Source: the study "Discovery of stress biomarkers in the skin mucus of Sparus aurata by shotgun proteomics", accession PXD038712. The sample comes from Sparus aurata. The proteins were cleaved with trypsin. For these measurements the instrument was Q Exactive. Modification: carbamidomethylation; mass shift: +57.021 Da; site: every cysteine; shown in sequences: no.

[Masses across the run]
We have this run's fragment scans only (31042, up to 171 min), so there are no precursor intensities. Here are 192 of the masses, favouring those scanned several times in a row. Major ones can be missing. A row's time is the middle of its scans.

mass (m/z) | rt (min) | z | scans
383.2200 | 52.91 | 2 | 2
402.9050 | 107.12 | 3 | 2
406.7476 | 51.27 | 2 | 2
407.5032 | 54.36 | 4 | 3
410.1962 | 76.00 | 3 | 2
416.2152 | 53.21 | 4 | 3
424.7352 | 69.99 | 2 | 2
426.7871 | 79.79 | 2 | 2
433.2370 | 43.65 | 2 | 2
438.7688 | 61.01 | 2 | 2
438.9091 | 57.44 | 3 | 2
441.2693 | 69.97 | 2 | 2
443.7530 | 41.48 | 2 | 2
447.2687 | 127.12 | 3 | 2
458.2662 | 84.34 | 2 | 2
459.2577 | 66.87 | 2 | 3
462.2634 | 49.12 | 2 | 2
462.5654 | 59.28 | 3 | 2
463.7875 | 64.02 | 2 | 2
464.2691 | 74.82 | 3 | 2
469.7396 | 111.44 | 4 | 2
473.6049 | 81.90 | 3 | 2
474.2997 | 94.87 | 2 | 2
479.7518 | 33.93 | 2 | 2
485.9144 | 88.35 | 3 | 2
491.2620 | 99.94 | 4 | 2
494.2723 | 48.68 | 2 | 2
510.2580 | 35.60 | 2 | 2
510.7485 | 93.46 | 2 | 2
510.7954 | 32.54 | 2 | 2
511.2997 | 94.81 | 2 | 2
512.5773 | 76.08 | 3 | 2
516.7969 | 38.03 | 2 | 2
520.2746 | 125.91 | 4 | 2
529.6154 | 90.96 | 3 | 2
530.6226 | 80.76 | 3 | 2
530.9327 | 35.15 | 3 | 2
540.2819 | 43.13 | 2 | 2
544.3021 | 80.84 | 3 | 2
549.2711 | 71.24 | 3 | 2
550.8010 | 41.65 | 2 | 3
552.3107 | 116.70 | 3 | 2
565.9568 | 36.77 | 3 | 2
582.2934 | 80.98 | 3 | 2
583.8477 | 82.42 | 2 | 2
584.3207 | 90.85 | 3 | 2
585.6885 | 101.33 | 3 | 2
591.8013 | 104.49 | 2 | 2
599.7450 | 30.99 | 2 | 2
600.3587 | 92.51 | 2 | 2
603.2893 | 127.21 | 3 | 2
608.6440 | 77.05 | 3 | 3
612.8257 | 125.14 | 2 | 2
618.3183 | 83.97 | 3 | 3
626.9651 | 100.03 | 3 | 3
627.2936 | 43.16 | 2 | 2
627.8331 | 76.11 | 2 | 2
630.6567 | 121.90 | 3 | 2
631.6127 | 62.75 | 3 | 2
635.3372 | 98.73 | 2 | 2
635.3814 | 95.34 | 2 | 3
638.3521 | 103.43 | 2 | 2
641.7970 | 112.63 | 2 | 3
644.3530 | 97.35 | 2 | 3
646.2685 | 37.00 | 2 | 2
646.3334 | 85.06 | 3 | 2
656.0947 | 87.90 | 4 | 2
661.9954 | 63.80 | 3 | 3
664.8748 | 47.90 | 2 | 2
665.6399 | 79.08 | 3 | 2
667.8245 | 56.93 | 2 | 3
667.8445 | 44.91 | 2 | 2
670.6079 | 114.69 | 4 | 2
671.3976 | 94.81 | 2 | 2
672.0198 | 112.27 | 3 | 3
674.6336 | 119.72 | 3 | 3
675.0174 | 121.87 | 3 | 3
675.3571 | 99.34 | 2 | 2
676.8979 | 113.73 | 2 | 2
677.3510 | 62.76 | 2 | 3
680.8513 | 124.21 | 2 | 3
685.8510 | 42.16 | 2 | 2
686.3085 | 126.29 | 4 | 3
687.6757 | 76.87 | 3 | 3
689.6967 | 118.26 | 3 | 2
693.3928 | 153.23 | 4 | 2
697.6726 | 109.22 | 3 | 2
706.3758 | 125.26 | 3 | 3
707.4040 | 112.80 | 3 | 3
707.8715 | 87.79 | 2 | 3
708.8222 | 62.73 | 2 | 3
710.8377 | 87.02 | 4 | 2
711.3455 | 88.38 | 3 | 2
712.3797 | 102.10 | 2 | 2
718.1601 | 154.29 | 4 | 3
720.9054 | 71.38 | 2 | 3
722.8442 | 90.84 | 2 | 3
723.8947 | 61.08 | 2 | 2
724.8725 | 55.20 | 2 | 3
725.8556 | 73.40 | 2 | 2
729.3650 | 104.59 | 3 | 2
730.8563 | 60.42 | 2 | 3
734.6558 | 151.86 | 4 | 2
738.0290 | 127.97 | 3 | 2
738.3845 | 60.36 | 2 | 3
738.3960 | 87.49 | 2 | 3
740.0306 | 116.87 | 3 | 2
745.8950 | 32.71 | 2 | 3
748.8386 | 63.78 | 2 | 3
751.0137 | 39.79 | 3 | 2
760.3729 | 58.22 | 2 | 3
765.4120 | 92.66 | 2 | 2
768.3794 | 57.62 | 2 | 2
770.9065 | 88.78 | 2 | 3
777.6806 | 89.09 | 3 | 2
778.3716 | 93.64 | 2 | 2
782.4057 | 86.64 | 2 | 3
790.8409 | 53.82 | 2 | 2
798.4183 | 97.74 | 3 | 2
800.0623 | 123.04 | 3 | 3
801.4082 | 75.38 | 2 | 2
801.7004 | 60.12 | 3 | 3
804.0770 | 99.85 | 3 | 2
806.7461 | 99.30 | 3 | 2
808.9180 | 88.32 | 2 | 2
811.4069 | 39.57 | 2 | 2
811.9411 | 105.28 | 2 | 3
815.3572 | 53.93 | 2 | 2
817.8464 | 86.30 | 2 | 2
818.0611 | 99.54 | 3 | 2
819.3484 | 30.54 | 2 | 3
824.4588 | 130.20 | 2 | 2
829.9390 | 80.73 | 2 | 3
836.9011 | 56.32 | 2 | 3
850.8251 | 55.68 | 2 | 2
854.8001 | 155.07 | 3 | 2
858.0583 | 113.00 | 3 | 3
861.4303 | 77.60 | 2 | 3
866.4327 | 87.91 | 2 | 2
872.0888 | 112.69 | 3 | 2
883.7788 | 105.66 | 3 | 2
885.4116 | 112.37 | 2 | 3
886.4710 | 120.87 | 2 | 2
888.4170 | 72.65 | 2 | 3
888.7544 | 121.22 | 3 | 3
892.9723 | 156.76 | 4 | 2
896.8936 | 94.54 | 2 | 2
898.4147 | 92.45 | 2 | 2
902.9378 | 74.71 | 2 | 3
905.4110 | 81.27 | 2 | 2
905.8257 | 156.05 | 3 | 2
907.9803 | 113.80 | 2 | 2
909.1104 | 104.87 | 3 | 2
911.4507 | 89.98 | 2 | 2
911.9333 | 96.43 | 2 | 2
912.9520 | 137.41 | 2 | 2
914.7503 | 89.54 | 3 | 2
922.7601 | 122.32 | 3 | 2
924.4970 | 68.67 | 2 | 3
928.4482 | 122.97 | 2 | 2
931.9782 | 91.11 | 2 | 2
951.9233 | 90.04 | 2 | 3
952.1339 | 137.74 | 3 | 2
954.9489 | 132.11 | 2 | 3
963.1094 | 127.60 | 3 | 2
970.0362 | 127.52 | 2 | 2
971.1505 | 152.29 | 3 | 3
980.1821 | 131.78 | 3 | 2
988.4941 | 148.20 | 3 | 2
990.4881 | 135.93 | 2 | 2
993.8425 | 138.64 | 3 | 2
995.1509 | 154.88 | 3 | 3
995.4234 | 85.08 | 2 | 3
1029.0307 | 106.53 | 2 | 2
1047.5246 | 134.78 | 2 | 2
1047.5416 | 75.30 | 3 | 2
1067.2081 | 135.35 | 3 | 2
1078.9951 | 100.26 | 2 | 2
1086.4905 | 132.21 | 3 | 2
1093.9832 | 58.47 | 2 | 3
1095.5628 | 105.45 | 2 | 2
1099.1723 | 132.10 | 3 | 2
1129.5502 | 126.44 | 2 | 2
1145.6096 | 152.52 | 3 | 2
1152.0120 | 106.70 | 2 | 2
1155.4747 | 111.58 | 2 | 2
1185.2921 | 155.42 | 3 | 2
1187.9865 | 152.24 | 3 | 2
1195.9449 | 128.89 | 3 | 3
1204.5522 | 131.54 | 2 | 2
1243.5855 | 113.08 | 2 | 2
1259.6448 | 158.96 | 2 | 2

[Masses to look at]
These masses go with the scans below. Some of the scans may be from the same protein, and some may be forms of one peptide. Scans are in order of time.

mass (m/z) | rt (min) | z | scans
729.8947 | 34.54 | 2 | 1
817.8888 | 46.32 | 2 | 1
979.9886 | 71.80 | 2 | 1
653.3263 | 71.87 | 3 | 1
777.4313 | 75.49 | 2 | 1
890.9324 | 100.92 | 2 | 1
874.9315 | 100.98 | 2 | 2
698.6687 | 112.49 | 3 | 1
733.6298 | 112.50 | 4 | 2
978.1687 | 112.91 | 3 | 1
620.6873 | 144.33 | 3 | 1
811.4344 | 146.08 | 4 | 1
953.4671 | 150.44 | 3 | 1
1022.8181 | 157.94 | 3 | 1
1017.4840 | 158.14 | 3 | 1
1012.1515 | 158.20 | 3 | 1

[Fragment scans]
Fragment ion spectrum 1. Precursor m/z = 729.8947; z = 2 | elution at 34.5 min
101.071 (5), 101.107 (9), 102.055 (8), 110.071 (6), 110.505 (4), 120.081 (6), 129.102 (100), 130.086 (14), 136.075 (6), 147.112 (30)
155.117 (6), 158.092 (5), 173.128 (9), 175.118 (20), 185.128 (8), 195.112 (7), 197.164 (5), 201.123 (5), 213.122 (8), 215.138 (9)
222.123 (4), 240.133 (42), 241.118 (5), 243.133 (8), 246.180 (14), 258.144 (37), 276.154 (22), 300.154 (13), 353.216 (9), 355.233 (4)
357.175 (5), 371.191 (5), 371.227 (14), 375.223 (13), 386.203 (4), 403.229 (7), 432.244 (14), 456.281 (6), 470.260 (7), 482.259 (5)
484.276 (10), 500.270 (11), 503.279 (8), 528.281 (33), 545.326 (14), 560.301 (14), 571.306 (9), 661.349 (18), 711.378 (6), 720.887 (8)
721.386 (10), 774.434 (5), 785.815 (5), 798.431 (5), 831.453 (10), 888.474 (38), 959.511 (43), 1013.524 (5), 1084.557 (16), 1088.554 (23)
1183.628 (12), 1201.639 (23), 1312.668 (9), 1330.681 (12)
Proposed sequence: KELEAGGLTGGAVEK
Est. probability: 0.99
From: Glucose-6-phosphate isomerase (GPI, A0A671TGH4)
Fragment ions:
101.071 (5) (none), 101.107 (9) (a1+), 102.055 (8) (E immonium), 110.071 (6) (none), 110.505 (4) (none), 120.081 (6) (none), 129.102 (100) (y1-H2O+), 130.086 (14) (y1-NH3+), 136.075 (6) (none), 147.112 (30) (y1+)
155.117 (6) (none), 158.092 (5) (none), 173.128 (9) (none), 175.118 (20) (none), 185.128 (8) (none), 195.112 (7) (none), 197.164 (5) (none), 201.123 (5) (none), 213.122 (8) (none), 215.138 (9) (internal-LT)
222.123 (4) (none), 240.133 (42) (b2-H2O+), 241.118 (5) (b2-NH3+), 243.133 (8) (internal-EL), 246.180 (14) (none), 258.144 (37) (b2+), 276.154 (22) (y2+), 300.154 (13) (internal-AVE), 353.216 (9) (b3-H2O+), 355.233 (4) (none)
357.175 (5) (internal-GAVE), 371.191 (5) (internal-LEAG), 371.227 (14) (b3+), 375.223 (13) (y3+), 386.203 (4) (none), 403.229 (7) (none), 432.244 (14) (none), 456.281 (6) (none), 470.260 (7) (none), 482.259 (5) (b4-H2O+)
484.276 (10) (none), 500.270 (11) (b4+), 503.279 (8) (y5+), 528.281 (33) (none), 545.326 (14) (none), 560.301 (14) (y6+), 571.306 (9) (b5+), 661.349 (18) (y7+), 711.378 (6) (none), 720.887 (8) (parent-H2O++)
721.386 (10) (parent-H2O++ iso1), 774.434 (5) (y8+), 785.815 (5) (none), 798.431 (5) (b8+), 831.453 (10) (y9+), 888.474 (38) (y10+), 959.511 (43) (y11+), 1013.524 (5) (b11+), 1084.557 (16) (b12+), 1088.554 (23) (y12+)
1183.628 (12) (b13+), 1201.639 (23) (y13+), 1312.668 (9) (b14+), 1330.681 (12) (y14+)

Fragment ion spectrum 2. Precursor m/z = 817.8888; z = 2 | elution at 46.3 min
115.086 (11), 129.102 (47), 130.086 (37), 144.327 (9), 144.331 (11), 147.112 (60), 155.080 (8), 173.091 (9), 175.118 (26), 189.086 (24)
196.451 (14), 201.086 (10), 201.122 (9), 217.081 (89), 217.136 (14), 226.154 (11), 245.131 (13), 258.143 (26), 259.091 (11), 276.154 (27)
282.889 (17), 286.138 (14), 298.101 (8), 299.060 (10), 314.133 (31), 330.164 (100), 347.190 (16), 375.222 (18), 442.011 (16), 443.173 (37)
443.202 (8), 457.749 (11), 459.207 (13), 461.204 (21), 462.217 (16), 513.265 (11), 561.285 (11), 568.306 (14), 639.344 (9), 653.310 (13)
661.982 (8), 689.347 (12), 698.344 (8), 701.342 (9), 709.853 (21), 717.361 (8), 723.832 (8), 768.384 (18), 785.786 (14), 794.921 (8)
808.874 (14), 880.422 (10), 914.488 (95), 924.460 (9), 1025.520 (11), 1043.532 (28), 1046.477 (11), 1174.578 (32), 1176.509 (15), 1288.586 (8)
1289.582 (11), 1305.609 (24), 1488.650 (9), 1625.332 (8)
Proposed sequence: SELMMEPKQVDAEK
Est. probability: 0.99
From: EF-hand domain-containing protein (A0A671W847)
Fragment ions:
115.086 (11) (none), 129.102 (47) (y1-H2O+), 130.086 (37) (y1-NH3+), 144.327 (9) (none), 144.331 (11) (none), 147.112 (60) (y1+), 155.080 (8) (none), 173.091 (9) (internal-AE-CO), 175.118 (26) (none), 189.086 (24) (a2+)
196.451 (14) (none), 201.086 (10) (internal-AE), 201.122 (9) (none), 217.081 (89) (b2+), 217.136 (14) (internal-LM-CO), 226.154 (11) (internal-PK), 245.131 (13) (internal-LM), 258.143 (26) (y2-H2O+), 259.091 (11) (none), 276.154 (27) (y2+)
282.889 (17) (none), 286.138 (14) (internal-VDA), 298.101 (8) (none), 299.060 (10) (none), 314.133 (31) (none), 330.164 (100) (b3+), 347.190 (16) (y3+), 375.222 (18) (none), 442.011 (16) (none), 443.173 (37) (none)
443.202 (8) (none), 457.749 (11) (y8++), 459.207 (13) (none), 461.204 (21) (b4+), 462.217 (16) (y4+), 513.265 (11) (y9-H2O++), 561.285 (11) (y5+), 568.306 (14) (internal-PKQVD), 639.344 (9) (internal-PKQVDA), 653.310 (13) (y11++)
661.982 (8) (none), 689.347 (12) (y6+), 698.344 (8) (none), 701.342 (9) (y12-NH3++), 709.853 (21) (y12++), 717.361 (8) (none), 723.832 (8) (none), 768.384 (18) (none), 785.786 (14) (none), 794.921 (8) (none)
808.874 (14) (none), 880.422 (10) (none), 914.488 (95) (y8+), 924.460 (9) (none), 1025.520 (11) (y9-H2O+), 1043.532 (28) (y9+), 1046.477 (11) (none), 1174.578 (32) (y10+), 1176.509 (15) (none), 1288.586 (8) (b11+)
1289.582 (11) (b11+ iso1), 1305.609 (24) (y11+), 1488.650 (9) (none), 1625.332 (8) (none)

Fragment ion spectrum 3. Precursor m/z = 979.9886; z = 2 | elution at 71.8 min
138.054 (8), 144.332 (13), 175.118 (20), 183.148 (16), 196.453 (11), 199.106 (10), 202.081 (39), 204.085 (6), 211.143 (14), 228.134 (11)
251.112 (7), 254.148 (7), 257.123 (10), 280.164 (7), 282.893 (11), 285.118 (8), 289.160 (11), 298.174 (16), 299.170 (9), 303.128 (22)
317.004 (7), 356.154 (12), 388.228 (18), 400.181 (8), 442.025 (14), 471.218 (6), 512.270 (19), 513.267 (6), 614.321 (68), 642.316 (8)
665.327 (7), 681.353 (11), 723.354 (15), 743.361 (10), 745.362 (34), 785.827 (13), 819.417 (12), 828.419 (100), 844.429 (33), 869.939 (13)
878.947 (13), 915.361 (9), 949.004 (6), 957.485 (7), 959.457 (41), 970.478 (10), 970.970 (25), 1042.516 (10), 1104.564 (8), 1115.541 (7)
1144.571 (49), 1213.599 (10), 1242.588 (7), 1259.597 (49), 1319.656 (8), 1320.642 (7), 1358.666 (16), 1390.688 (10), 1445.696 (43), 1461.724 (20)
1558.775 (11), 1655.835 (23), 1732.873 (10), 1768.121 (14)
Proposed sequence: SNTPISVDGKDVMPEVNR selected as M+1
Est. probability: 0.99
From: Glucose-6-phosphate isomerase (GPI, A0A671TGH4)
Fragment ions:
138.054 (8) (none), 144.332 (13) (none), 175.118 (20) (y1+), 183.148 (16) (internal-PI-CO), 196.453 (11) (none), 199.106 (10) (internal-TP), 202.081 (39) (b2+), 204.085 (6) (none), 211.143 (14) (internal-PI), 228.134 (11) (none)
251.112 (7) (none), 254.148 (7) (none), 257.123 (10) (none), 280.164 (7) (internal-PIS-H2O), 282.893 (11) (none), 285.118 (8) (b3-H2O+), 289.160 (11) (y2+), 298.174 (16) (internal-PIS), 299.170 (9) (none), 303.128 (22) (b3+)
317.004 (7) (none), 356.154 (12) (none), 388.228 (18) (y3+), 400.181 (8) (b4+), 442.025 (14) (none), 471.218 (6) (none), 512.270 (19) (internal-PISVD), 513.267 (6) (b5+), 614.321 (68) (y5+), 642.316 (8) (none)
665.327 (7) (none), 681.353 (11) (b7-H2O+), 723.354 (15) (y13++), 743.361 (10) (none), 745.362 (34) (y6+), 785.827 (13) (none), 819.417 (12) (y15-H2O++), 828.419 (100) (y15++), 844.429 (33) (y7+), 869.939 (13) (y16-H2O++)
878.947 (13) (y16++), 915.361 (9) (none), 949.004 (6) (none), 957.485 (7) (none), 959.457 (41) (y8+), 970.478 (10) (parent-H2O++), 970.970 (25) (parent-NH3++), 1042.516 (10) (none), 1104.564 (8) (none), 1115.541 (7) (none)
1144.571 (49) (y10+), 1213.599 (10) (b12+), 1242.588 (7) (none), 1259.597 (49) (y11+), 1319.656 (8) (none), 1320.642 (7) (none), 1358.666 (16) (y12+), 1390.688 (10) (none), 1445.696 (43) (y13+), 1461.724 (20) (none)
1558.775 (11) (y14+), 1655.835 (23) (y15+), 1732.873 (10) (none), 1768.121 (14) (none)

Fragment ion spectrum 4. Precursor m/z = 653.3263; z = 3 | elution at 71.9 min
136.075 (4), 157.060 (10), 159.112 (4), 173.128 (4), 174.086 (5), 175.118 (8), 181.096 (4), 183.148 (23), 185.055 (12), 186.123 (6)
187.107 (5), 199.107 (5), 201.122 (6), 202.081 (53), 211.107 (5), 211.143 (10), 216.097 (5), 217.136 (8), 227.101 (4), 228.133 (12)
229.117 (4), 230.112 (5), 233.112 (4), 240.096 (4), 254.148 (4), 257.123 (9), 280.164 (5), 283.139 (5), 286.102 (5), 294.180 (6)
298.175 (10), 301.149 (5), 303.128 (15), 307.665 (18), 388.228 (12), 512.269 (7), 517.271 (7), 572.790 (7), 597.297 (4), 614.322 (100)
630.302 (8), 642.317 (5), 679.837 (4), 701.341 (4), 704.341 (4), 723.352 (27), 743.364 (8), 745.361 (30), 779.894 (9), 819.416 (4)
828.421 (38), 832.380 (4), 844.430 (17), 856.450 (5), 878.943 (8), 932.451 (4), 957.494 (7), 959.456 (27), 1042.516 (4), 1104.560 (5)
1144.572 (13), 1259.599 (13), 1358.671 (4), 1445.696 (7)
Proposed sequence: SNTPISVDGKDVMPEVNR
Est. probability: 0.99
From: Glucose-6-phosphate isomerase (GPI, A0A671TGH4)
Fragment ions:
136.075 (4) (none), 157.060 (10) (none), 159.112 (4) (internal-SV-CO), 173.128 (4) (internal-IS-CO), 174.086 (5) (a2+), 175.118 (8) (y1+), 181.096 (4) (internal-TP-H2O), 183.148 (23) (internal-PI-CO), 185.055 (12) (b2-NH3+), 186.123 (6) (internal-GK)
187.107 (5) (internal-SV), 199.107 (5) (internal-TP), 201.122 (6) (internal-IS), 202.081 (53) (b2+), 211.107 (5) (internal-EV-H2O), 211.143 (10) (internal-PI), 216.097 (5) (internal-NT), 217.136 (8) (none), 227.101 (4) (internal-PE), 228.133 (12) (none)
229.117 (4) (internal-EV), 230.112 (5) (none), 233.112 (4) (none), 240.096 (4) (none), 254.148 (4) (none), 257.123 (9) (none), 280.164 (5) (internal-PIS-H2O), 283.139 (5) (none), 286.102 (5) (b3-NH3+), 294.180 (6) (none)
298.175 (10) (internal-PIS), 301.149 (5) (internal-DGK), 303.128 (15) (b3+), 307.665 (18) (y5++), 388.228 (12) (y3+), 512.269 (7) (internal-PISVD), 517.271 (7) (y4+), 572.790 (7) (y10++), 597.297 (4) (y5-NH3+), 614.322 (100) (y5+)
630.302 (8) (y11++), 642.317 (5) (none), 679.837 (4) (y12++), 701.341 (4) (none), 704.341 (4) (none), 723.352 (27) (y13++), 743.364 (8) (none), 745.361 (30) (y6+), 779.894 (9) (y14++), 819.416 (4) (y15-H2O++)
828.421 (38) (y15++), 832.380 (4) (none), 844.430 (17) (y7+), 856.450 (5) (none), 878.943 (8) (y16++), 932.451 (4) (none), 957.494 (7) (none), 959.456 (27) (y8+), 1042.516 (4) (none), 1104.560 (5) (none)
1144.572 (13) (y10+), 1259.599 (13) (y11+), 1358.671 (4) (y12+), 1445.696 (7) (y13+)

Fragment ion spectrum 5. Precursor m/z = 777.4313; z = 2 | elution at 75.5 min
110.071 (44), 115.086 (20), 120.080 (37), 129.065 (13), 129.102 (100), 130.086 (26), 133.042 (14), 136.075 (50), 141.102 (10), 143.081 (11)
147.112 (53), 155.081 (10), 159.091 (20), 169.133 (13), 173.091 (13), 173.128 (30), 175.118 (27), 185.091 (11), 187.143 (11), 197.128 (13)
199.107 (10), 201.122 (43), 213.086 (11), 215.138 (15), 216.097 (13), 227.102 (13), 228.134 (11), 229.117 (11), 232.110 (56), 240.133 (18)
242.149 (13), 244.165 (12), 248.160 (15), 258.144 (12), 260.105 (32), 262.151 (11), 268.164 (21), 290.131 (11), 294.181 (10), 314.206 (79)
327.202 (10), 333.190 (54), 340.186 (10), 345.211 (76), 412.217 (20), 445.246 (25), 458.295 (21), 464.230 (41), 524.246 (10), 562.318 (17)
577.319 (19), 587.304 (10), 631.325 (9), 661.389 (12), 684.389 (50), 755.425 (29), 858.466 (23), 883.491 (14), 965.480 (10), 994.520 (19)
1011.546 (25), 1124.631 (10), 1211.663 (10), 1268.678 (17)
Proposed sequence: ATLGSIQQAPELPTK
Est. probability: 0.99
From: Tyrosine-protein kinase (ABL1, A0A671YD87)
Fragment ions:
110.071 (44) (none), 115.086 (20) (none), 120.080 (37) (none), 129.065 (13) (none), 129.102 (100) (y1-H2O+), 130.086 (26) (y1-NH3+), 133.042 (14) (none), 136.075 (50) (none), 141.102 (10) (none), 143.081 (11) (none)
147.112 (53) (y1+), 155.081 (10) (b2-H2O+), 159.091 (20) (none), 169.133 (13) (none), 173.091 (13) (b2+), 173.128 (30) (none), 175.118 (27) (none), 185.091 (11) (none), 187.143 (11) (none), 197.128 (13) (none)
199.107 (10) (none), 201.122 (43) (none), 213.086 (11) (none), 215.138 (15) (none), 216.097 (13) (none), 227.102 (13) (none), 228.134 (11) (none), 229.117 (11) (none), 232.110 (56) (none), 240.133 (18) (internal-LGS-H2O)
242.149 (13) (none), 244.165 (12) (none), 248.160 (15) (y2+), 258.144 (12) (internal-LGS), 260.105 (32) (none), 262.151 (11) (none), 268.164 (21) (b3-H2O+), 290.131 (11) (none), 294.181 (10) (none), 314.206 (79) (none)
327.202 (10) (y3-H2O+), 333.190 (54) (none), 340.186 (10) (internal-PEL), 345.211 (76) (y3+), 412.217 (20) (b5-H2O+), 445.246 (25) (none), 458.295 (21) (y4+), 464.230 (41) (none), 524.246 (10) (none), 562.318 (17) (none)
577.319 (19) (none), 587.304 (10) (none), 631.325 (9) (none), 661.389 (12) (none), 684.389 (50) (y6+), 755.425 (29) (y7+), 858.466 (23) (none), 883.491 (14) (y8+), 965.480 (10) (none), 994.520 (19) (y9-NH3+)
1011.546 (25) (y9+), 1124.631 (10) (y10+), 1211.663 (10) (y11+), 1268.678 (17) (y12+)

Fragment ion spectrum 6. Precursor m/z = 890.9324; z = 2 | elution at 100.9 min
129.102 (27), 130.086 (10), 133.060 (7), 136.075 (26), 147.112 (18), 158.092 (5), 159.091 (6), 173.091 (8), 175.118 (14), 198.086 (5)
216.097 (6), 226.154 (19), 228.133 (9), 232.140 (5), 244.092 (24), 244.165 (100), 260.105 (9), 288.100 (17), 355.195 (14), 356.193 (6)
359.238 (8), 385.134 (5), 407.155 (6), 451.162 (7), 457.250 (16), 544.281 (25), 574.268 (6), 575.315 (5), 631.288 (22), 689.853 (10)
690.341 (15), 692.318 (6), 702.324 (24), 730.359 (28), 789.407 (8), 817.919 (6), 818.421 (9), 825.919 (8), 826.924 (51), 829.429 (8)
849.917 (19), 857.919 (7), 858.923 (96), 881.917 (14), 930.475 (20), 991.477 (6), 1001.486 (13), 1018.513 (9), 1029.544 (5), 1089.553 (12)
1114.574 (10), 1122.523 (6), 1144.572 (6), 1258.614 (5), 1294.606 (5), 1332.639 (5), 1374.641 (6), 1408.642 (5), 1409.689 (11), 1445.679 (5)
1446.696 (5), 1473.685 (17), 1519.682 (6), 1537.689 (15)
Proposed sequence: EASDLLRSELM[Oxidation]M[Oxidation]EPK
Est. probability: 0.90
From: EF-hand domain-containing protein (A0A671W847)
Fragment ions:
129.102 (27) (y1-H2O+), 130.086 (10) (y1-NH3+), 133.060 (7) (none), 136.075 (26) (none), 147.112 (18) (y1+), 158.092 (5) (none), 159.091 (6) (none), 173.091 (8) (a2+), 175.118 (14) (none), 198.086 (5) (none)
216.097 (6) (none), 226.154 (19) (y2-H2O+), 228.133 (9) (none), 232.140 (5) (none), 244.092 (24) (none), 244.165 (100) (y2+), 260.105 (9) (none), 288.100 (17) (none), 355.195 (14) (y3-H2O+), 356.193 (6) (none)
359.238 (8) (none), 385.134 (5) (b4-H2O+), 407.155 (6) (none), 451.162 (7) (none), 457.250 (16) (none), 544.281 (25) (none), 574.268 (6) (none), 575.315 (5) (none), 631.288 (22) (none), 689.853 (10) (y11++)
690.341 (15) (none), 692.318 (6) (none), 702.324 (24) (none), 730.359 (28) (none), 789.407 (8) (none), 817.919 (6) (none), 818.421 (9) (none), 825.919 (8) (none), 826.924 (51) (none), 829.429 (8) (none)
849.917 (19) (none), 857.919 (7) (none), 858.923 (96) (parent-CH4SO++), 881.917 (14) (parent-H2O++), 930.475 (20) (none), 991.477 (6) (none), 1001.486 (13) (b9+), 1018.513 (9) (none), 1029.544 (5) (none), 1089.553 (12) (none)
1114.574 (10) (b10+), 1122.523 (6) (none), 1144.572 (6) (none), 1258.614 (5) (none), 1294.606 (5) (none), 1332.639 (5) (none), 1374.641 (6) (none), 1408.642 (5) (b12+), 1409.689 (11) (none), 1445.679 (5) (none)
1446.696 (5) (none), 1473.685 (17) (b13-CH4SO+), 1519.682 (6) (b13-H2O+), 1537.689 (15) (b13+)

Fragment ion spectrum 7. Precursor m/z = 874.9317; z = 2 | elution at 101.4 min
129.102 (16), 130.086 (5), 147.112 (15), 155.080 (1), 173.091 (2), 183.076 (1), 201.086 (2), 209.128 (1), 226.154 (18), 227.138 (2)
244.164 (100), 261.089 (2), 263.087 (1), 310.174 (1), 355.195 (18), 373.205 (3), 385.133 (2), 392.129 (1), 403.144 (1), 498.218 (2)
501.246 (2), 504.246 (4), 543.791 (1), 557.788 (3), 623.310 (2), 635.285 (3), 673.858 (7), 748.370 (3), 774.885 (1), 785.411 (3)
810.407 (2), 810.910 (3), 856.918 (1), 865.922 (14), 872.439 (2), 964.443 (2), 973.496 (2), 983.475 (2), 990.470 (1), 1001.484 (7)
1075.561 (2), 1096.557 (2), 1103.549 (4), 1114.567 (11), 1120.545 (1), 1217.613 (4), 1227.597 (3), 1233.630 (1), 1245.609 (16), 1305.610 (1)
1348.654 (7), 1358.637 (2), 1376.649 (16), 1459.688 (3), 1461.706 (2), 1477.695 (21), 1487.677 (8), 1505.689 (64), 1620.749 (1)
Compared with scan 6, the neutral mass is about 32.00 Da lighter. Recurring here: scan 6's b9+, b10+, y1+ and y2+. Shifted by that mass, divided by the ion's charge: scan 6's b12+ to 1376.65, b13+ to 1505.69, y11++ to 673.86.
Proposed sequence: EASDLLRSELMMEPK
Est. probability: 0.99
From: EF-hand domain-containing protein (A0A671W847)
Fragment ions:
129.102 (16) (y1-H2O+), 130.086 (5) (y1-NH3+), 147.112 (15) (y1+), 155.080 (1) (none), 173.091 (2) (a2+), 183.076 (1) (b2-H2O+), 201.086 (2) (b2+), 209.128 (1) (none), 226.154 (18) (y2-H2O+), 227.138 (2) (y2-NH3+)
244.164 (100) (y2+), 261.089 (2) (internal-ME), 263.087 (1) (internal-MM), 310.174 (1) (none), 355.195 (18) (y3-H2O+), 373.205 (3) (y3+), 385.133 (2) (b4-H2O+), 392.129 (1) (internal-MME), 403.144 (1) (b4+), 498.218 (2) (b5-H2O+)
501.246 (2) (b9++), 504.246 (4) (y4+), 543.791 (1) (none), 557.788 (3) (b10++), 623.310 (2) (b11++), 635.285 (3) (y5+), 673.858 (7) (y11++), 748.370 (3) (y6+), 774.885 (1) (y13++), 785.411 (3) (b7+)
810.407 (2) (y14++), 810.910 (3) (y14++ iso1), 856.918 (1) (none), 865.922 (14) (parent-H2O++), 872.439 (2) (b8+), 964.443 (2) (y8+), 973.496 (2) (a9+), 983.475 (2) (b9-H2O+), 990.470 (1) (none), 1001.484 (7) (b9+)
1075.561 (2) (none), 1096.557 (2) (b10-H2O+), 1103.549 (4) (none), 1114.567 (11) (b10+), 1120.545 (1) (y9+), 1217.613 (4) (a11+), 1227.597 (3) (b11-H2O+), 1233.630 (1) (y10+), 1245.609 (16) (b11+), 1305.610 (1) (none)
1348.654 (7) (a12+), 1358.637 (2) (b12-H2O+), 1376.649 (16) (b12+), 1459.688 (3) (none), 1461.706 (2) (none), 1477.695 (21) (a13+), 1487.677 (8) (b13-H2O+), 1505.689 (64) (b13+), 1620.749 (1) (none)

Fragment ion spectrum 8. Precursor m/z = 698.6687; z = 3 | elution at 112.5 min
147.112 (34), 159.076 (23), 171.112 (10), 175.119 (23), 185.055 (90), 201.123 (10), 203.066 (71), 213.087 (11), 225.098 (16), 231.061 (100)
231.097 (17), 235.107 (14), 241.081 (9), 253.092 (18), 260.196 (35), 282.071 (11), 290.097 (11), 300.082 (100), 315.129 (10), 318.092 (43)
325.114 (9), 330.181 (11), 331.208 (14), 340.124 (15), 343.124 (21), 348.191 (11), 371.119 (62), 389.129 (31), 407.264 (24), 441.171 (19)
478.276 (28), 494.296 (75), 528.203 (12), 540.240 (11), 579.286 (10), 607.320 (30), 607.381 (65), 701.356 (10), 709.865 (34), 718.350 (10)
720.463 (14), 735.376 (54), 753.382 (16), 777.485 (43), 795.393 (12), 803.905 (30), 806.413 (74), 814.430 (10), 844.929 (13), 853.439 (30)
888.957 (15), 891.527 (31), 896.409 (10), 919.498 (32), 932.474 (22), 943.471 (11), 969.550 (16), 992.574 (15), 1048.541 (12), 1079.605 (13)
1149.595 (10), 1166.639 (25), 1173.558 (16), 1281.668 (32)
Proposed sequence: DDSAVTSHDSSTNGLISFLK
Est. probability: 0.99
From: Glucose-6-phosphate isomerase (GPI, A0A671TGH4)
Fragment ions:
147.112 (34) (y1+), 159.076 (23) (internal-SA), 171.112 (10) (none), 175.119 (23) (none), 185.055 (90) (none), 201.123 (10) (internal-VT), 203.066 (71) (a2+), 213.087 (11) (none), 225.098 (16) (internal-SH), 231.061 (100) (b2+)
231.097 (17) (none), 235.107 (14) (internal-SF), 241.081 (9) (none), 253.092 (18) (internal-HD), 260.196 (35) (y2+), 282.071 (11) (none), 290.097 (11) (a3+), 300.082 (100) (b3-H2O+), 315.129 (10) (none), 318.092 (43) (b3+)
325.114 (9) (none), 330.181 (11) (internal-ISF-H2O), 331.208 (14) (none), 340.124 (15) (internal-SHD), 343.124 (21) (none), 348.191 (11) (internal-ISF), 371.119 (62) (b4-H2O+), 389.129 (31) (b4+), 407.264 (24) (y3+), 441.171 (19) (internal-TSHD)
478.276 (28) (none), 494.296 (75) (y4+), 528.203 (12) (none), 540.240 (11) (none), 579.286 (10) (none), 607.320 (30) (none), 607.381 (65) (y5+), 701.356 (10) (y13-NH3++), 709.865 (34) (y13++), 718.350 (10) (none)
720.463 (14) (y6+), 735.376 (54) (none), 753.382 (16) (y14++), 777.485 (43) (y7+), 795.393 (12) (y15-NH3++), 803.905 (30) (y15++), 806.413 (74) (none), 814.430 (10) (none), 844.929 (13) (y16-NH3++), 853.439 (30) (y16++)
888.957 (15) (y17++), 891.527 (31) (y8+), 896.409 (10) (none), 919.498 (32) (none), 932.474 (22) (y18++), 943.471 (11) (none), 969.550 (16) (none), 992.574 (15) (y9+), 1048.541 (12) (none), 1079.605 (13) (y10+)
1149.595 (10) (none), 1166.639 (25) (y11+), 1173.558 (16) (none), 1281.668 (32) (y12+)
Probably co-isolated: LGKVDATEETELAQEFGVR [z=3] - 171.11 b2+, 175.12 y1+, 331.21 y3+, 478.28 y4+, 607.32 y5+, 735.38 y6+, 806.41 y7+, 814.43 b8+, 919.50 y8+, 943.47 b9+, 1048.54 y9+, 1149.60 y10+, 1173.56 b11+

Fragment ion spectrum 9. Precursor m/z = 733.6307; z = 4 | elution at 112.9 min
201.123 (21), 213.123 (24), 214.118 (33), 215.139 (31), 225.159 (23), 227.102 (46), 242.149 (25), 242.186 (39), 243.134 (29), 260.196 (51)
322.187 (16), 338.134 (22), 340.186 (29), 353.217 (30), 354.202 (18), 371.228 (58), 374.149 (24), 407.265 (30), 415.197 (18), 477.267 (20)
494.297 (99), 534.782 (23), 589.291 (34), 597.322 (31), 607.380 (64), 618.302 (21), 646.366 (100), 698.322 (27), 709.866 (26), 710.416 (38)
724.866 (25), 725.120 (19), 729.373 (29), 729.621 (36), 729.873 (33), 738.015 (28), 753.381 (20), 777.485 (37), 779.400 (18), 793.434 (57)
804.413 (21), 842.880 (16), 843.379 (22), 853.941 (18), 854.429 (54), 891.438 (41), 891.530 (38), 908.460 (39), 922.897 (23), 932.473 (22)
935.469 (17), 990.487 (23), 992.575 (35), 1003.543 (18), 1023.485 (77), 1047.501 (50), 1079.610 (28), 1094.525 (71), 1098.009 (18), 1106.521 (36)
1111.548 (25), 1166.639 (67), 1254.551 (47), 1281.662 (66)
Compared with scan 8, this peptide measures about 837.51 Da heavier. The peaks in common include that scan's y8+, y9+, y10+, y11+, y12+, y13++, y14++ and y18++.
Proposed sequence: KIEPELKDDSAVTSHDSSTNGLISFLK
Est. probability: 0.99
From: Glucose-6-phosphate isomerase (GPI, A0A671TGH4)
Fragment ions:
201.123 (21) (internal-VT), 213.123 (24) (none), 214.118 (33) (none), 215.139 (31) (internal-IE-CO), 225.159 (23) (b2-NH3+), 227.102 (46) (internal-EP), 242.149 (25) (none), 242.186 (39) (b2+), 243.134 (29) (internal-IE), 260.196 (51) (y2+)
322.187 (16) (none), 338.134 (22) (none), 340.186 (29) (internal-IEP), 353.217 (30) (b3-H2O+), 354.202 (18) (b3-NH3+), 371.228 (58) (b3+), 374.149 (24) (none), 407.265 (30) (y3+), 415.197 (18) (none), 477.267 (20) (b8++)
494.297 (99) (y4+), 534.782 (23) (b9++), 589.291 (34) (b16+++), 597.322 (31) (b5+), 607.380 (64) (y5+), 618.302 (21) (b17+++), 646.366 (100) (none), 698.322 (27) (none), 709.866 (26) (y13++), 710.416 (38) (none)
724.866 (25) (none), 725.120 (19) (none), 729.373 (29) (parent-NH3++++), 729.621 (36) (parent-NH3++++ iso1), 729.873 (33) (parent-NH3++++ iso2), 738.015 (28) (b21+++), 753.381 (20) (y14++), 777.485 (37) (y7+), 779.400 (18) (none), 793.434 (57) (none)
804.413 (21) (none), 842.880 (16) (none), 843.379 (22) (none), 853.941 (18) (none), 854.429 (54) (y24+++), 891.438 (41) (b25+++), 891.530 (38) (y8+), 908.460 (39) (none), 922.897 (23) (none), 932.473 (22) (y18++)
935.469 (17) (none), 990.487 (23) (none), 992.575 (35) (y9+), 1003.543 (18) (none), 1023.485 (77) (none), 1047.501 (50) (y20++), 1079.610 (28) (y10+), 1094.525 (71) (none), 1098.009 (18) (b21-NH3++), 1106.521 (36) (b21++)
1111.548 (25) (y21++), 1166.639 (67) (y11+), 1254.551 (47) (none), 1281.662 (66) (y12+)

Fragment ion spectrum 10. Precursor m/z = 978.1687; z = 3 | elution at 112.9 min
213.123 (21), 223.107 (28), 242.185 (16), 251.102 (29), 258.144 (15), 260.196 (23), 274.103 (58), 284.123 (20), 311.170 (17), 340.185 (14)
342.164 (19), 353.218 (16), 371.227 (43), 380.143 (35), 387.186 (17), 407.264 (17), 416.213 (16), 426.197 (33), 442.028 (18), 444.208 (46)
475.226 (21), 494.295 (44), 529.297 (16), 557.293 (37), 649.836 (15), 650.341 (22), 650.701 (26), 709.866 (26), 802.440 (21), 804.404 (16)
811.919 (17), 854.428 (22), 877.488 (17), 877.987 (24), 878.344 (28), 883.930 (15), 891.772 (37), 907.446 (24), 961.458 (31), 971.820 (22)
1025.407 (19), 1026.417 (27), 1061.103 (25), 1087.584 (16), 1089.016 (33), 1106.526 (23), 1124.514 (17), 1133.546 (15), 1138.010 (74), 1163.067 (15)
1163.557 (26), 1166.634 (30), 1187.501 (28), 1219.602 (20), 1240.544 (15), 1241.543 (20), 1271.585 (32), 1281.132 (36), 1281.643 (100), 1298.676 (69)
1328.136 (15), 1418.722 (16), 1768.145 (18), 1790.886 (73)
Proposed sequence: KIEPELKDDSAVTSHDSSTNGLISFLK selected as M+1
Est. probability: 0.90
From: Glucose-6-phosphate isomerase (GPI, A0A671TGH4)
Fragment ions:
213.123 (21) (none), 223.107 (28) (none), 242.185 (16) (b2+), 251.102 (29) (none), 258.144 (15) (internal-SAV), 260.196 (23) (y2+), 274.103 (58) (internal-DSA), 284.123 (20) (none), 311.170 (17) (none), 340.185 (14) (internal-IEP)
342.164 (19) (none), 353.218 (16) (b3-H2O+), 371.227 (43) (b3+), 380.143 (35) (none), 387.186 (17) (none), 407.264 (17) (y3+), 416.213 (16) (none), 426.197 (33) (none), 442.028 (18) (none), 444.208 (46) (none)
475.226 (21) (none), 494.295 (44) (y4+), 529.297 (16) (none), 557.293 (37) (none), 649.836 (15) (none), 650.341 (22) (none), 650.701 (26) (none), 709.866 (26) (y13++), 802.440 (21) (none), 804.404 (16) (none)
811.919 (17) (none), 854.428 (22) (y24+++), 877.488 (17) (none), 877.987 (24) (none), 878.344 (28) (none), 883.930 (15) (none), 891.772 (37) (none), 907.446 (24) (none), 961.458 (31) (b18-H2O++), 971.820 (22) (none)
1025.407 (19) (none), 1026.417 (27) (none), 1061.103 (25) (none), 1087.584 (16) (none), 1089.016 (33) (none), 1106.526 (23) (b21++), 1124.514 (17) (none), 1133.546 (15) (none), 1138.010 (74) (none), 1163.067 (15) (b22++)
1163.557 (26) (none), 1166.634 (30) (y11+), 1187.501 (28) (none), 1219.602 (20) (b23++), 1240.544 (15) (none), 1241.543 (20) (none), 1271.585 (32) (none), 1281.132 (36) (y24++), 1281.643 (100) (y24++ iso1), 1298.676 (69) (none)
1328.136 (15) (b25-NH3++), 1418.722 (16) (y13+), 1768.145 (18) (none), 1790.886 (73) (none)

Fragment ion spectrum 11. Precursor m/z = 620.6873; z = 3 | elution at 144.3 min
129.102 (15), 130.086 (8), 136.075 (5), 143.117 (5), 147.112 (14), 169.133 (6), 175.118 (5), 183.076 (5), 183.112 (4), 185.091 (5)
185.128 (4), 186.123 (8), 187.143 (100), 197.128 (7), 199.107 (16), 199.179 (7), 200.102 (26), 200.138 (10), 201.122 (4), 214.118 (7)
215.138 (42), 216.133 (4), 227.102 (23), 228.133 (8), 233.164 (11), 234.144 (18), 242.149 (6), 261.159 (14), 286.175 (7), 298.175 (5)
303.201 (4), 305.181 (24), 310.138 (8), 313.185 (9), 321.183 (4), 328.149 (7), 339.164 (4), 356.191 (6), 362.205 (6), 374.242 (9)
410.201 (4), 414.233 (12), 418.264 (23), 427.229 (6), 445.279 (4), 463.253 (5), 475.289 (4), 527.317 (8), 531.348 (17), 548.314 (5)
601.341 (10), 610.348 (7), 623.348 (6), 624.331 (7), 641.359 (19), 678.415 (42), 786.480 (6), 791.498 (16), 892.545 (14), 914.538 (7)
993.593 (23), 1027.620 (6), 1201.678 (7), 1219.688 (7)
Proposed sequence: TLAQLNPETTLFIIASK
Est. probability: 0.99
From: Glucose-6-phosphate isomerase (GPI, A0A671TGH4)
Fragment ions:
129.102 (15) (y1-H2O+), 130.086 (8) (y1-NH3+), 136.075 (5) (none), 143.117 (5) (none), 147.112 (14) (y1+), 169.133 (6) (none), 175.118 (5) (none), 183.076 (5) (none), 183.112 (4) (none), 185.091 (5) (none)
185.128 (4) (internal-LA), 186.123 (8) (none), 187.143 (100) (a2+), 197.128 (7) (b2-H2O+), 199.107 (16) (internal-PE-CO), 199.179 (7) (none), 200.102 (26) (internal-AQ), 200.138 (10) (internal-LN-CO), 201.122 (4) (y4-NH3++), 214.118 (7) (none)
215.138 (42) (b2+), 216.133 (4) (y2-H2O+), 227.102 (23) (internal-PE), 228.133 (8) (internal-LN), 233.164 (11) (internal-LF-CO), 234.144 (18) (y2+), 242.149 (6) (internal-QL), 261.159 (14) (internal-LF), 286.175 (7) (b3+), 298.175 (5) (none)
303.201 (4) (none), 305.181 (24) (y3+), 310.138 (8) (internal-PET-H2O), 313.185 (9) (internal-LAQ), 321.183 (4) (none), 328.149 (7) (internal-PET), 339.164 (4) (none), 356.191 (6) (internal-QLN), 362.205 (6) (internal-TLF), 374.242 (9) (internal-LFI)
410.201 (4) (none), 414.233 (12) (b4+), 418.264 (23) (y4+), 427.229 (6) (internal-AQLN), 445.279 (4) (internal-FIIA), 463.253 (5) (internal-TTLF), 475.289 (4) (internal-TLFI), 527.317 (8) (b5+), 531.348 (17) (y5+), 548.314 (5) (none)
601.341 (10) (y11-H2O++), 610.348 (7) (y11++), 623.348 (6) (b6-H2O+), 624.331 (7) (b6-NH3+), 641.359 (19) (b6+), 678.415 (42) (y6+), 786.480 (6) (none), 791.498 (16) (y7+), 892.545 (14) (y8+), 914.538 (7) (none)
993.593 (23) (y9+), 1027.620 (6) (none), 1201.678 (7) (y11-H2O+), 1219.688 (7) (y11+)

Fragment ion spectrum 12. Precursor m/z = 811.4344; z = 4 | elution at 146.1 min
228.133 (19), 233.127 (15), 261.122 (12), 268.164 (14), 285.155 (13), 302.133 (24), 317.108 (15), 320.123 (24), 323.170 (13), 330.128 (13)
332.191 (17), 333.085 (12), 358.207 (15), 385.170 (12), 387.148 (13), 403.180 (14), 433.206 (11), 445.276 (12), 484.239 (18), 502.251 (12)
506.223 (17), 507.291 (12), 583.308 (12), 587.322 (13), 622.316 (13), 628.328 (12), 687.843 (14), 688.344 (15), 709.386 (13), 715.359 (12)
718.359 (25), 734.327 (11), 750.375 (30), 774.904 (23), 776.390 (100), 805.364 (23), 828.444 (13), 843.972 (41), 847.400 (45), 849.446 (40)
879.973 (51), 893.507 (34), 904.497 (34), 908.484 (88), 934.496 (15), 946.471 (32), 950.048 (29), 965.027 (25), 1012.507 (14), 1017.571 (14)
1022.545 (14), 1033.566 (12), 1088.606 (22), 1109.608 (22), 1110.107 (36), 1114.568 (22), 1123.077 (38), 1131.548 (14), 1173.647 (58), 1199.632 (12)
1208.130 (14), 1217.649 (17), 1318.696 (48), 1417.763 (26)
Proposed sequence: SISDVVNIGIGGSDLGPLMVTEALKPYSAGGPK
Est. probability: 0.90
From: Glucose-6-phosphate isomerase (GPI, A0A671TGH4)
Fragment ions:
228.133 (19) (internal-NI), 233.127 (15) (internal-PY-CO), 261.122 (12) (internal-PY), 268.164 (14) (internal-LGP), 285.155 (13) (internal-NIG), 302.133 (24) (internal-SDV), 317.108 (15) (internal-GGSD), 320.123 (24) (none), 323.170 (13) (none), 330.128 (13) (none)
332.191 (17) (none), 333.085 (12) (none), 358.207 (15) (y4+), 385.170 (12) (b4-H2O+), 387.148 (13) (none), 403.180 (14) (b4+), 433.206 (11) (none), 445.276 (12) (none), 484.239 (18) (b5-H2O+), 502.251 (12) (b5+)
506.223 (17) (none), 507.291 (12) (none), 583.308 (12) (b6-H2O+), 587.322 (13) (none), 622.316 (13) (none), 628.328 (12) (none), 687.843 (14) (none), 688.344 (15) (none), 709.386 (13) (y14++), 715.359 (12) (b7+)
718.359 (25) (none), 734.327 (11) (none), 750.375 (30) (none), 774.904 (23) (y15++), 776.390 (100) (y8+), 805.364 (23) (none), 828.444 (13) (b8+), 843.972 (41) (none), 847.400 (45) (none), 849.446 (40) (none)
879.973 (51) (y17++), 893.507 (34) (none), 904.497 (34) (none), 908.484 (88) (y18++), 934.496 (15) (none), 946.471 (32) (none), 950.048 (29) (none), 965.027 (25) (y19++), 1012.507 (14) (none), 1017.571 (14) (y10+)
1022.545 (14) (y20++), 1033.566 (12) (none), 1088.606 (22) (y11+), 1109.608 (22) (none), 1110.107 (36) (none), 1114.568 (22) (y23-NH3++), 1123.077 (38) (y23++), 1131.548 (14) (none), 1173.647 (58) (none), 1199.632 (12) (b13+)
1208.130 (14) (y25++), 1217.649 (17) (y12+), 1318.696 (48) (y13+), 1417.763 (26) (y14+)
Probably co-isolated: DVDGFLVGGASLKPEFIEIINAK [z=3] - 330.13 b3+, 332.19 y3+, 387.15 b4+, 445.28 y4+, 1173.65 y10+

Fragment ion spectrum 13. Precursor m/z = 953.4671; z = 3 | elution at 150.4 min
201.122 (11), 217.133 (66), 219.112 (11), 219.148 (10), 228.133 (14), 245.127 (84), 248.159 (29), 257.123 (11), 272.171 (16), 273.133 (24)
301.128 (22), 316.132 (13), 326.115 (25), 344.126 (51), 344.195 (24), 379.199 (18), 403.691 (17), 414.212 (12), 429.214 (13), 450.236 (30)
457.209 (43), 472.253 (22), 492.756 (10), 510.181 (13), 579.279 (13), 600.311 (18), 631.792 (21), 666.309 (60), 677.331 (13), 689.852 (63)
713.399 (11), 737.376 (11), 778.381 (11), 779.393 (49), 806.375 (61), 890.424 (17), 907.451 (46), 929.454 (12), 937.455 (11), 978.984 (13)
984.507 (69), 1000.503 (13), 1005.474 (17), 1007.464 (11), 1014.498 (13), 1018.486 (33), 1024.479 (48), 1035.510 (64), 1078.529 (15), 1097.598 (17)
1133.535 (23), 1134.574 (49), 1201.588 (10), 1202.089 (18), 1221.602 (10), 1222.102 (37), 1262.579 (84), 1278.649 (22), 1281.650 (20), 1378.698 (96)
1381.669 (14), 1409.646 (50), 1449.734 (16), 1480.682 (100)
Proposed sequence: no confident match

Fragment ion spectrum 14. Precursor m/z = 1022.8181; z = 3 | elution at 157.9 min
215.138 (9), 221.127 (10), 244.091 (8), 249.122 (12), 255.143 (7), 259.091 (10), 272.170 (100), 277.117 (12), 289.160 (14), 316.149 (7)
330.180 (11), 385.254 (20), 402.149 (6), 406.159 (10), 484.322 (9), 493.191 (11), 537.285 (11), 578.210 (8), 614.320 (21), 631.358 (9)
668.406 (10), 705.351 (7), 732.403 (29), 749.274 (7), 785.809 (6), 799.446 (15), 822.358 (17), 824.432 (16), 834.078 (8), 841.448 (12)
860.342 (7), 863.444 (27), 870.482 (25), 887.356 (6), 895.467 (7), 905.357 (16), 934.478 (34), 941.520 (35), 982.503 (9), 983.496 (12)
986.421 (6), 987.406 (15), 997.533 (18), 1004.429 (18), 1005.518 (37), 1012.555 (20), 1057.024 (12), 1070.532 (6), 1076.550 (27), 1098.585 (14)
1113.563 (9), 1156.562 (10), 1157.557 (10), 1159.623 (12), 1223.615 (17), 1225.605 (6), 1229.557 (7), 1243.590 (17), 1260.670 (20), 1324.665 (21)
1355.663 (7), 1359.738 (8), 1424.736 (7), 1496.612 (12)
Proposed sequence: SLDM[Oxidation]DGNGVVSFEEFVTFAAAMTM[Oxidation]VLPR
Est. probability: 0.99
From: EF-hand domain-containing protein (A0A671W847)
Fragment ions:
215.138 (9) (none), 221.127 (10) (internal-TF-CO), 244.091 (8) (none), 249.122 (12) (internal-TF), 255.143 (7) (y2-NH3+), 259.091 (10) (internal-EE), 272.170 (100) (y2+), 277.117 (12) (internal-FE), 289.160 (14) (none), 316.149 (7) (b3+)
330.180 (11) (none), 385.254 (20) (y3+), 402.149 (6) (none), 406.159 (10) (internal-FEE), 484.322 (9) (y4+), 493.191 (11) (internal-SFEE), 537.285 (11) (none), 578.210 (8) (b5+), 614.320 (21) (none), 631.358 (9) (y5+)
668.406 (10) (y6-CH4SO+), 705.351 (7) (none), 732.403 (29) (y6+), 749.274 (7) (b7+), 785.809 (6) (none), 799.446 (15) (y7-CH4SO+), 822.358 (17) (none), 824.432 (16) (none), 834.078 (8) (none), 841.448 (12) (none)
860.342 (7) (none), 863.444 (27) (y7+), 870.482 (25) (y8-CH4SO+), 887.356 (6) (b9-H2O+), 895.467 (7) (none), 905.357 (16) (b9+), 934.478 (34) (y8+), 941.520 (35) (y9-CH4SO+), 982.503 (9) (none), 983.496 (12) (none)
986.421 (6) (b10-H2O+), 987.406 (15) (b10-NH3+), 997.533 (18) (none), 1004.429 (18) (b10+), 1005.518 (37) (y9+), 1012.555 (20) (y10-CH4SO+), 1057.024 (12) (none), 1070.532 (6) (none), 1076.550 (27) (y10+), 1098.585 (14) (none)
1113.563 (9) (none), 1156.562 (10) (none), 1157.557 (10) (none), 1159.623 (12) (y11-CH4SO+), 1223.615 (17) (y11+), 1225.605 (6) (none), 1229.557 (7) (none), 1243.590 (17) (none), 1260.670 (20) (y12-CH4SO+), 1324.665 (21) (y12+)
1355.663 (7) (none), 1359.738 (8) (y13-CH4SO+), 1424.736 (7) (none), 1496.612 (12) (b14+)

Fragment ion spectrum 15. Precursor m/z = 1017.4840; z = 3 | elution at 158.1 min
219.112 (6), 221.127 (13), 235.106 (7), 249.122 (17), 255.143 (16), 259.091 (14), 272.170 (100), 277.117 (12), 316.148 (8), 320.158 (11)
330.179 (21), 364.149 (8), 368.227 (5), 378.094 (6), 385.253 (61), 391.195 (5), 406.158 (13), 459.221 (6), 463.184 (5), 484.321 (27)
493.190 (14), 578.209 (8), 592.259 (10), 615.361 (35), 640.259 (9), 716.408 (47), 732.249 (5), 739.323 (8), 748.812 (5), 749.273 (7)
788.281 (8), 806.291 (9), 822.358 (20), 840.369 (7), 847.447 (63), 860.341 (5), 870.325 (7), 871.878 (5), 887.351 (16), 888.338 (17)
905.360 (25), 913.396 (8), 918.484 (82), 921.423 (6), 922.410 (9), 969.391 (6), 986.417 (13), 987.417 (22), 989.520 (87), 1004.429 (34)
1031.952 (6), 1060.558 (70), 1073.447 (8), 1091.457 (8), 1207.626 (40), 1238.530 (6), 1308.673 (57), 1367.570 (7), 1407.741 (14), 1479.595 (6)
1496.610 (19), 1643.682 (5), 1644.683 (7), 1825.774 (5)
Against scan 14, the neutral mass is about 16.00 Da lighter. Recurring here: scan 14's b5+, b7+, b9+, b10+, b14+, y2+, y3+ and y4+. Shifted by that mass: scan 14's y5+ to 615.36, y6+ to 716.41, y7+ to 847.45, y8+ to 918.48, y9+ to 989.52.
Proposed sequence: SLDM[Oxidation]DGNGVVSFEEFVTFAAAMTMVLPR
Est. probability: 0.99
From: EF-hand domain-containing protein (A0A671W847)
Fragment ions:
219.112 (6) (internal-FA), 221.127 (13) (internal-TF-CO), 235.106 (7) (internal-SF), 249.122 (17) (internal-TF), 255.143 (16) (y2-NH3+), 259.091 (14) (internal-EE), 272.170 (100) (y2+), 277.117 (12) (internal-FE), 316.148 (8) (b3+), 320.158 (11) (internal-TFA)
330.179 (21) (none), 364.149 (8) (internal-SFE), 368.227 (5) (y3-NH3+), 378.094 (6) (internal-DM[Oxidation]D), 385.253 (61) (y3+), 391.195 (5) (internal-TFAA), 406.158 (13) (internal-FEE), 459.221 (6) (none), 463.184 (5) (b4+), 484.321 (27) (y4+)
493.190 (14) (internal-SFEE), 578.209 (8) (b5+), 592.259 (10) (none), 615.361 (35) (y5+), 640.259 (9) (none), 716.408 (47) (y6+), 732.249 (5) (b7-NH3+), 739.323 (8) (none), 748.812 (5) (none), 749.273 (7) (b7+)
788.281 (8) (b8-H2O+), 806.291 (9) (b8+), 822.358 (20) (none), 840.369 (7) (none), 847.447 (63) (y7+), 860.341 (5) (none), 870.325 (7) (none), 871.878 (5) (none), 887.351 (16) (b9-H2O+), 888.338 (17) (b9-NH3+)
905.360 (25) (b9+), 913.396 (8) (none), 918.484 (82) (y8+), 921.423 (6) (none), 922.410 (9) (none), 969.391 (6) (none), 986.417 (13) (b10-H2O+), 987.417 (22) (none), 989.520 (87) (y9+), 1004.429 (34) (b10+)
1031.952 (6) (none), 1060.558 (70) (y10+), 1073.447 (8) (b11-H2O+), 1091.457 (8) (b11+), 1207.626 (40) (y11+), 1238.530 (6) (b12+), 1308.673 (57) (y12+), 1367.570 (7) (b13+), 1407.741 (14) (y13+), 1479.595 (6) (b14-NH3+)
1496.610 (19) (b14+), 1643.682 (5) (b15+), 1644.683 (7) (b15+ iso1), 1825.774 (5) (b17-H2O+)

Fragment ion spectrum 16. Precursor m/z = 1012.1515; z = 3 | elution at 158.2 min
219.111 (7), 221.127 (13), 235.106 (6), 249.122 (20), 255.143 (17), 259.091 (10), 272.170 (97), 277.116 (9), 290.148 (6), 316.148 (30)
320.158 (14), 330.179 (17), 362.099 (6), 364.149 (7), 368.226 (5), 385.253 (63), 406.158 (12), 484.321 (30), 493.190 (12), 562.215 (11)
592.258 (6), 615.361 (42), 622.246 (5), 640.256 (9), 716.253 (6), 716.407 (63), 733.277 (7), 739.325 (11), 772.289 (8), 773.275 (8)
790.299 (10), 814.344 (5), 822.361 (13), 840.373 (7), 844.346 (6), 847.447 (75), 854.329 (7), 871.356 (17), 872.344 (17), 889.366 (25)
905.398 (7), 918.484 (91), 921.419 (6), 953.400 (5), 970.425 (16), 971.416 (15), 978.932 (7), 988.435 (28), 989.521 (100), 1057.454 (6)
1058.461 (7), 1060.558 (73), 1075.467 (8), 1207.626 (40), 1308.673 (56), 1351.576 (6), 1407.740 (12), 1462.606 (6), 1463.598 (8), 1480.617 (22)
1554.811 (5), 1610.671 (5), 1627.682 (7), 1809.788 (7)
Compared with scan 15, the neutral mass is about 16.00 Da lighter. The peaks in common include that scan's y6+, y7+, y8+, y9+, y10+, y11+, y12+ and y13+. Shifted by that mass: that scan's b5+ to 562.22, b7+ to 733.28, b8+ to 790.30, b9+ to 889.37, b10+ to 988.44.
Proposed sequence: SLDMDGNGVVSFEEFVTFAAAMTMVLPR
Est. probability: 0.99
From: EF-hand domain-containing protein (A0A671W847)
Fragment ions:
219.111 (7) (internal-FA), 221.127 (13) (internal-TF-CO), 235.106 (6) (internal-SF), 249.122 (20) (internal-TF), 255.143 (17) (y2-NH3+), 259.091 (10) (internal-EE), 272.170 (97) (y2+), 277.116 (9) (internal-FE), 290.148 (6) (internal-FAA), 316.148 (30) (b3+)
320.158 (14) (internal-TFA), 330.179 (17) (none), 362.099 (6) (internal-DMD), 364.149 (7) (internal-SFE), 368.226 (5) (y3-NH3+), 385.253 (63) (y3+), 406.158 (12) (internal-FEE), 484.321 (30) (y4+), 493.190 (12) (internal-SFEE), 562.215 (11) (b5+)
592.258 (6) (none), 615.361 (42) (y5+), 622.246 (5) (none), 640.256 (9) (none), 716.253 (6) (b7-NH3+), 716.407 (63) (y6+), 733.277 (7) (b7+), 739.325 (11) (none), 772.289 (8) (b8-H2O+), 773.275 (8) (b8-NH3+)
790.299 (10) (b8+), 814.344 (5) (none), 822.361 (13) (none), 840.373 (7) (none), 844.346 (6) (none), 847.447 (75) (y7+), 854.329 (7) (none), 871.356 (17) (b9-H2O+), 872.344 (17) (b9-NH3+), 889.366 (25) (b9+)
905.398 (7) (none), 918.484 (91) (y8+), 921.419 (6) (none), 953.400 (5) (none), 970.425 (16) (b10-H2O+), 971.416 (15) (b10-NH3+), 978.932 (7) (none), 988.435 (28) (b10+), 989.521 (100) (y9+), 1057.454 (6) (b11-H2O+)
1058.461 (7) (b11-H2O+ iso1), 1060.558 (73) (y10+), 1075.467 (8) (b11+), 1207.626 (40) (y11+), 1308.673 (56) (y12+), 1351.576 (6) (b13+), 1407.740 (12) (y13+), 1462.606 (6) (b14-H2O+), 1463.598 (8) (b14-NH3+), 1480.617 (22) (b14+)
1554.811 (5) (y14+), 1610.671 (5) (b15-NH3+), 1627.682 (7) (b15+), 1809.788 (7) (b17-H2O+)

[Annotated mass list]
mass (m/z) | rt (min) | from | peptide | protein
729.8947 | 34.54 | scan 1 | KELEAGGLTGGAVEK | GPI
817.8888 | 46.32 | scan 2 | SELMMEPKQVDAEK | EF-hand domain-containing protein (A0A671W847)
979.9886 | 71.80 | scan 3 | SNTPISVDGKDVMPEVNR selected as M+1 | GPI
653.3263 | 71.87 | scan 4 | SNTPISVDGKDVMPEVNR | GPI
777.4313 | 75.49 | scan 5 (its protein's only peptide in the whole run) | ATLGSIQQAPELPTK | ABL1 (rests on one peptide)
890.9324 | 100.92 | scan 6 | EASDLLRSELM[Oxidation]M[Oxidation]EPK | EF-hand domain-containing protein (A0A671W847)
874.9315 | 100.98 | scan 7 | EASDLLRSELMMEPK | EF-hand domain-containing protein (A0A671W847)
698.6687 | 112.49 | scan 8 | DDSAVTSHDSSTNGLISFLK | GPI
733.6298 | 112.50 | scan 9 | KIEPELKDDSAVTSHDSSTNGLISFLK | GPI
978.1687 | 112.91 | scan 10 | KIEPELKDDSAVTSHDSSTNGLISFLK selected as M+1 | GPI
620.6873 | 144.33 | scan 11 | TLAQLNPETTLFIIASK | GPI
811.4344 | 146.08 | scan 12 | SISDVVNIGIGGSDLGPLMVTEALKPYSAGGPK | GPI
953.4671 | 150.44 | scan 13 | unassigned | -
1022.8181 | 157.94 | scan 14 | SLDM[Oxidation]DGNGVVSFEEFVTFAAAMTM[Oxidation]VLPR | EF-hand domain-containing protein (A0A671W847)
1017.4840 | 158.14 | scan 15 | SLDM[Oxidation]DGNGVVSFEEFVTFAAAMTMVLPR | EF-hand domain-containing protein (A0A671W847)
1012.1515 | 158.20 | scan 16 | SLDMDGNGVVSFEEFVTFAAAMTMVLPR | EF-hand domain-containing protein (A0A671W847)

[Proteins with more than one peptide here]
- Scans 1, 3, 4, 8, 9, 10, 11 and 12: 6 peptides of Glucose-6-phosphate isomerase (GPI, A0A671TGH4). These scans cover residues 104-121, 145-177, 192-208, 450-464 and 527-553 of its 557 residues.
- Scans 2, 6, 7, 14, 15 and 16: 3 peptides of EF-hand domain-containing protein (A0A671W847). These scans cover residues 32-52 and 56-83 of its 88 residues.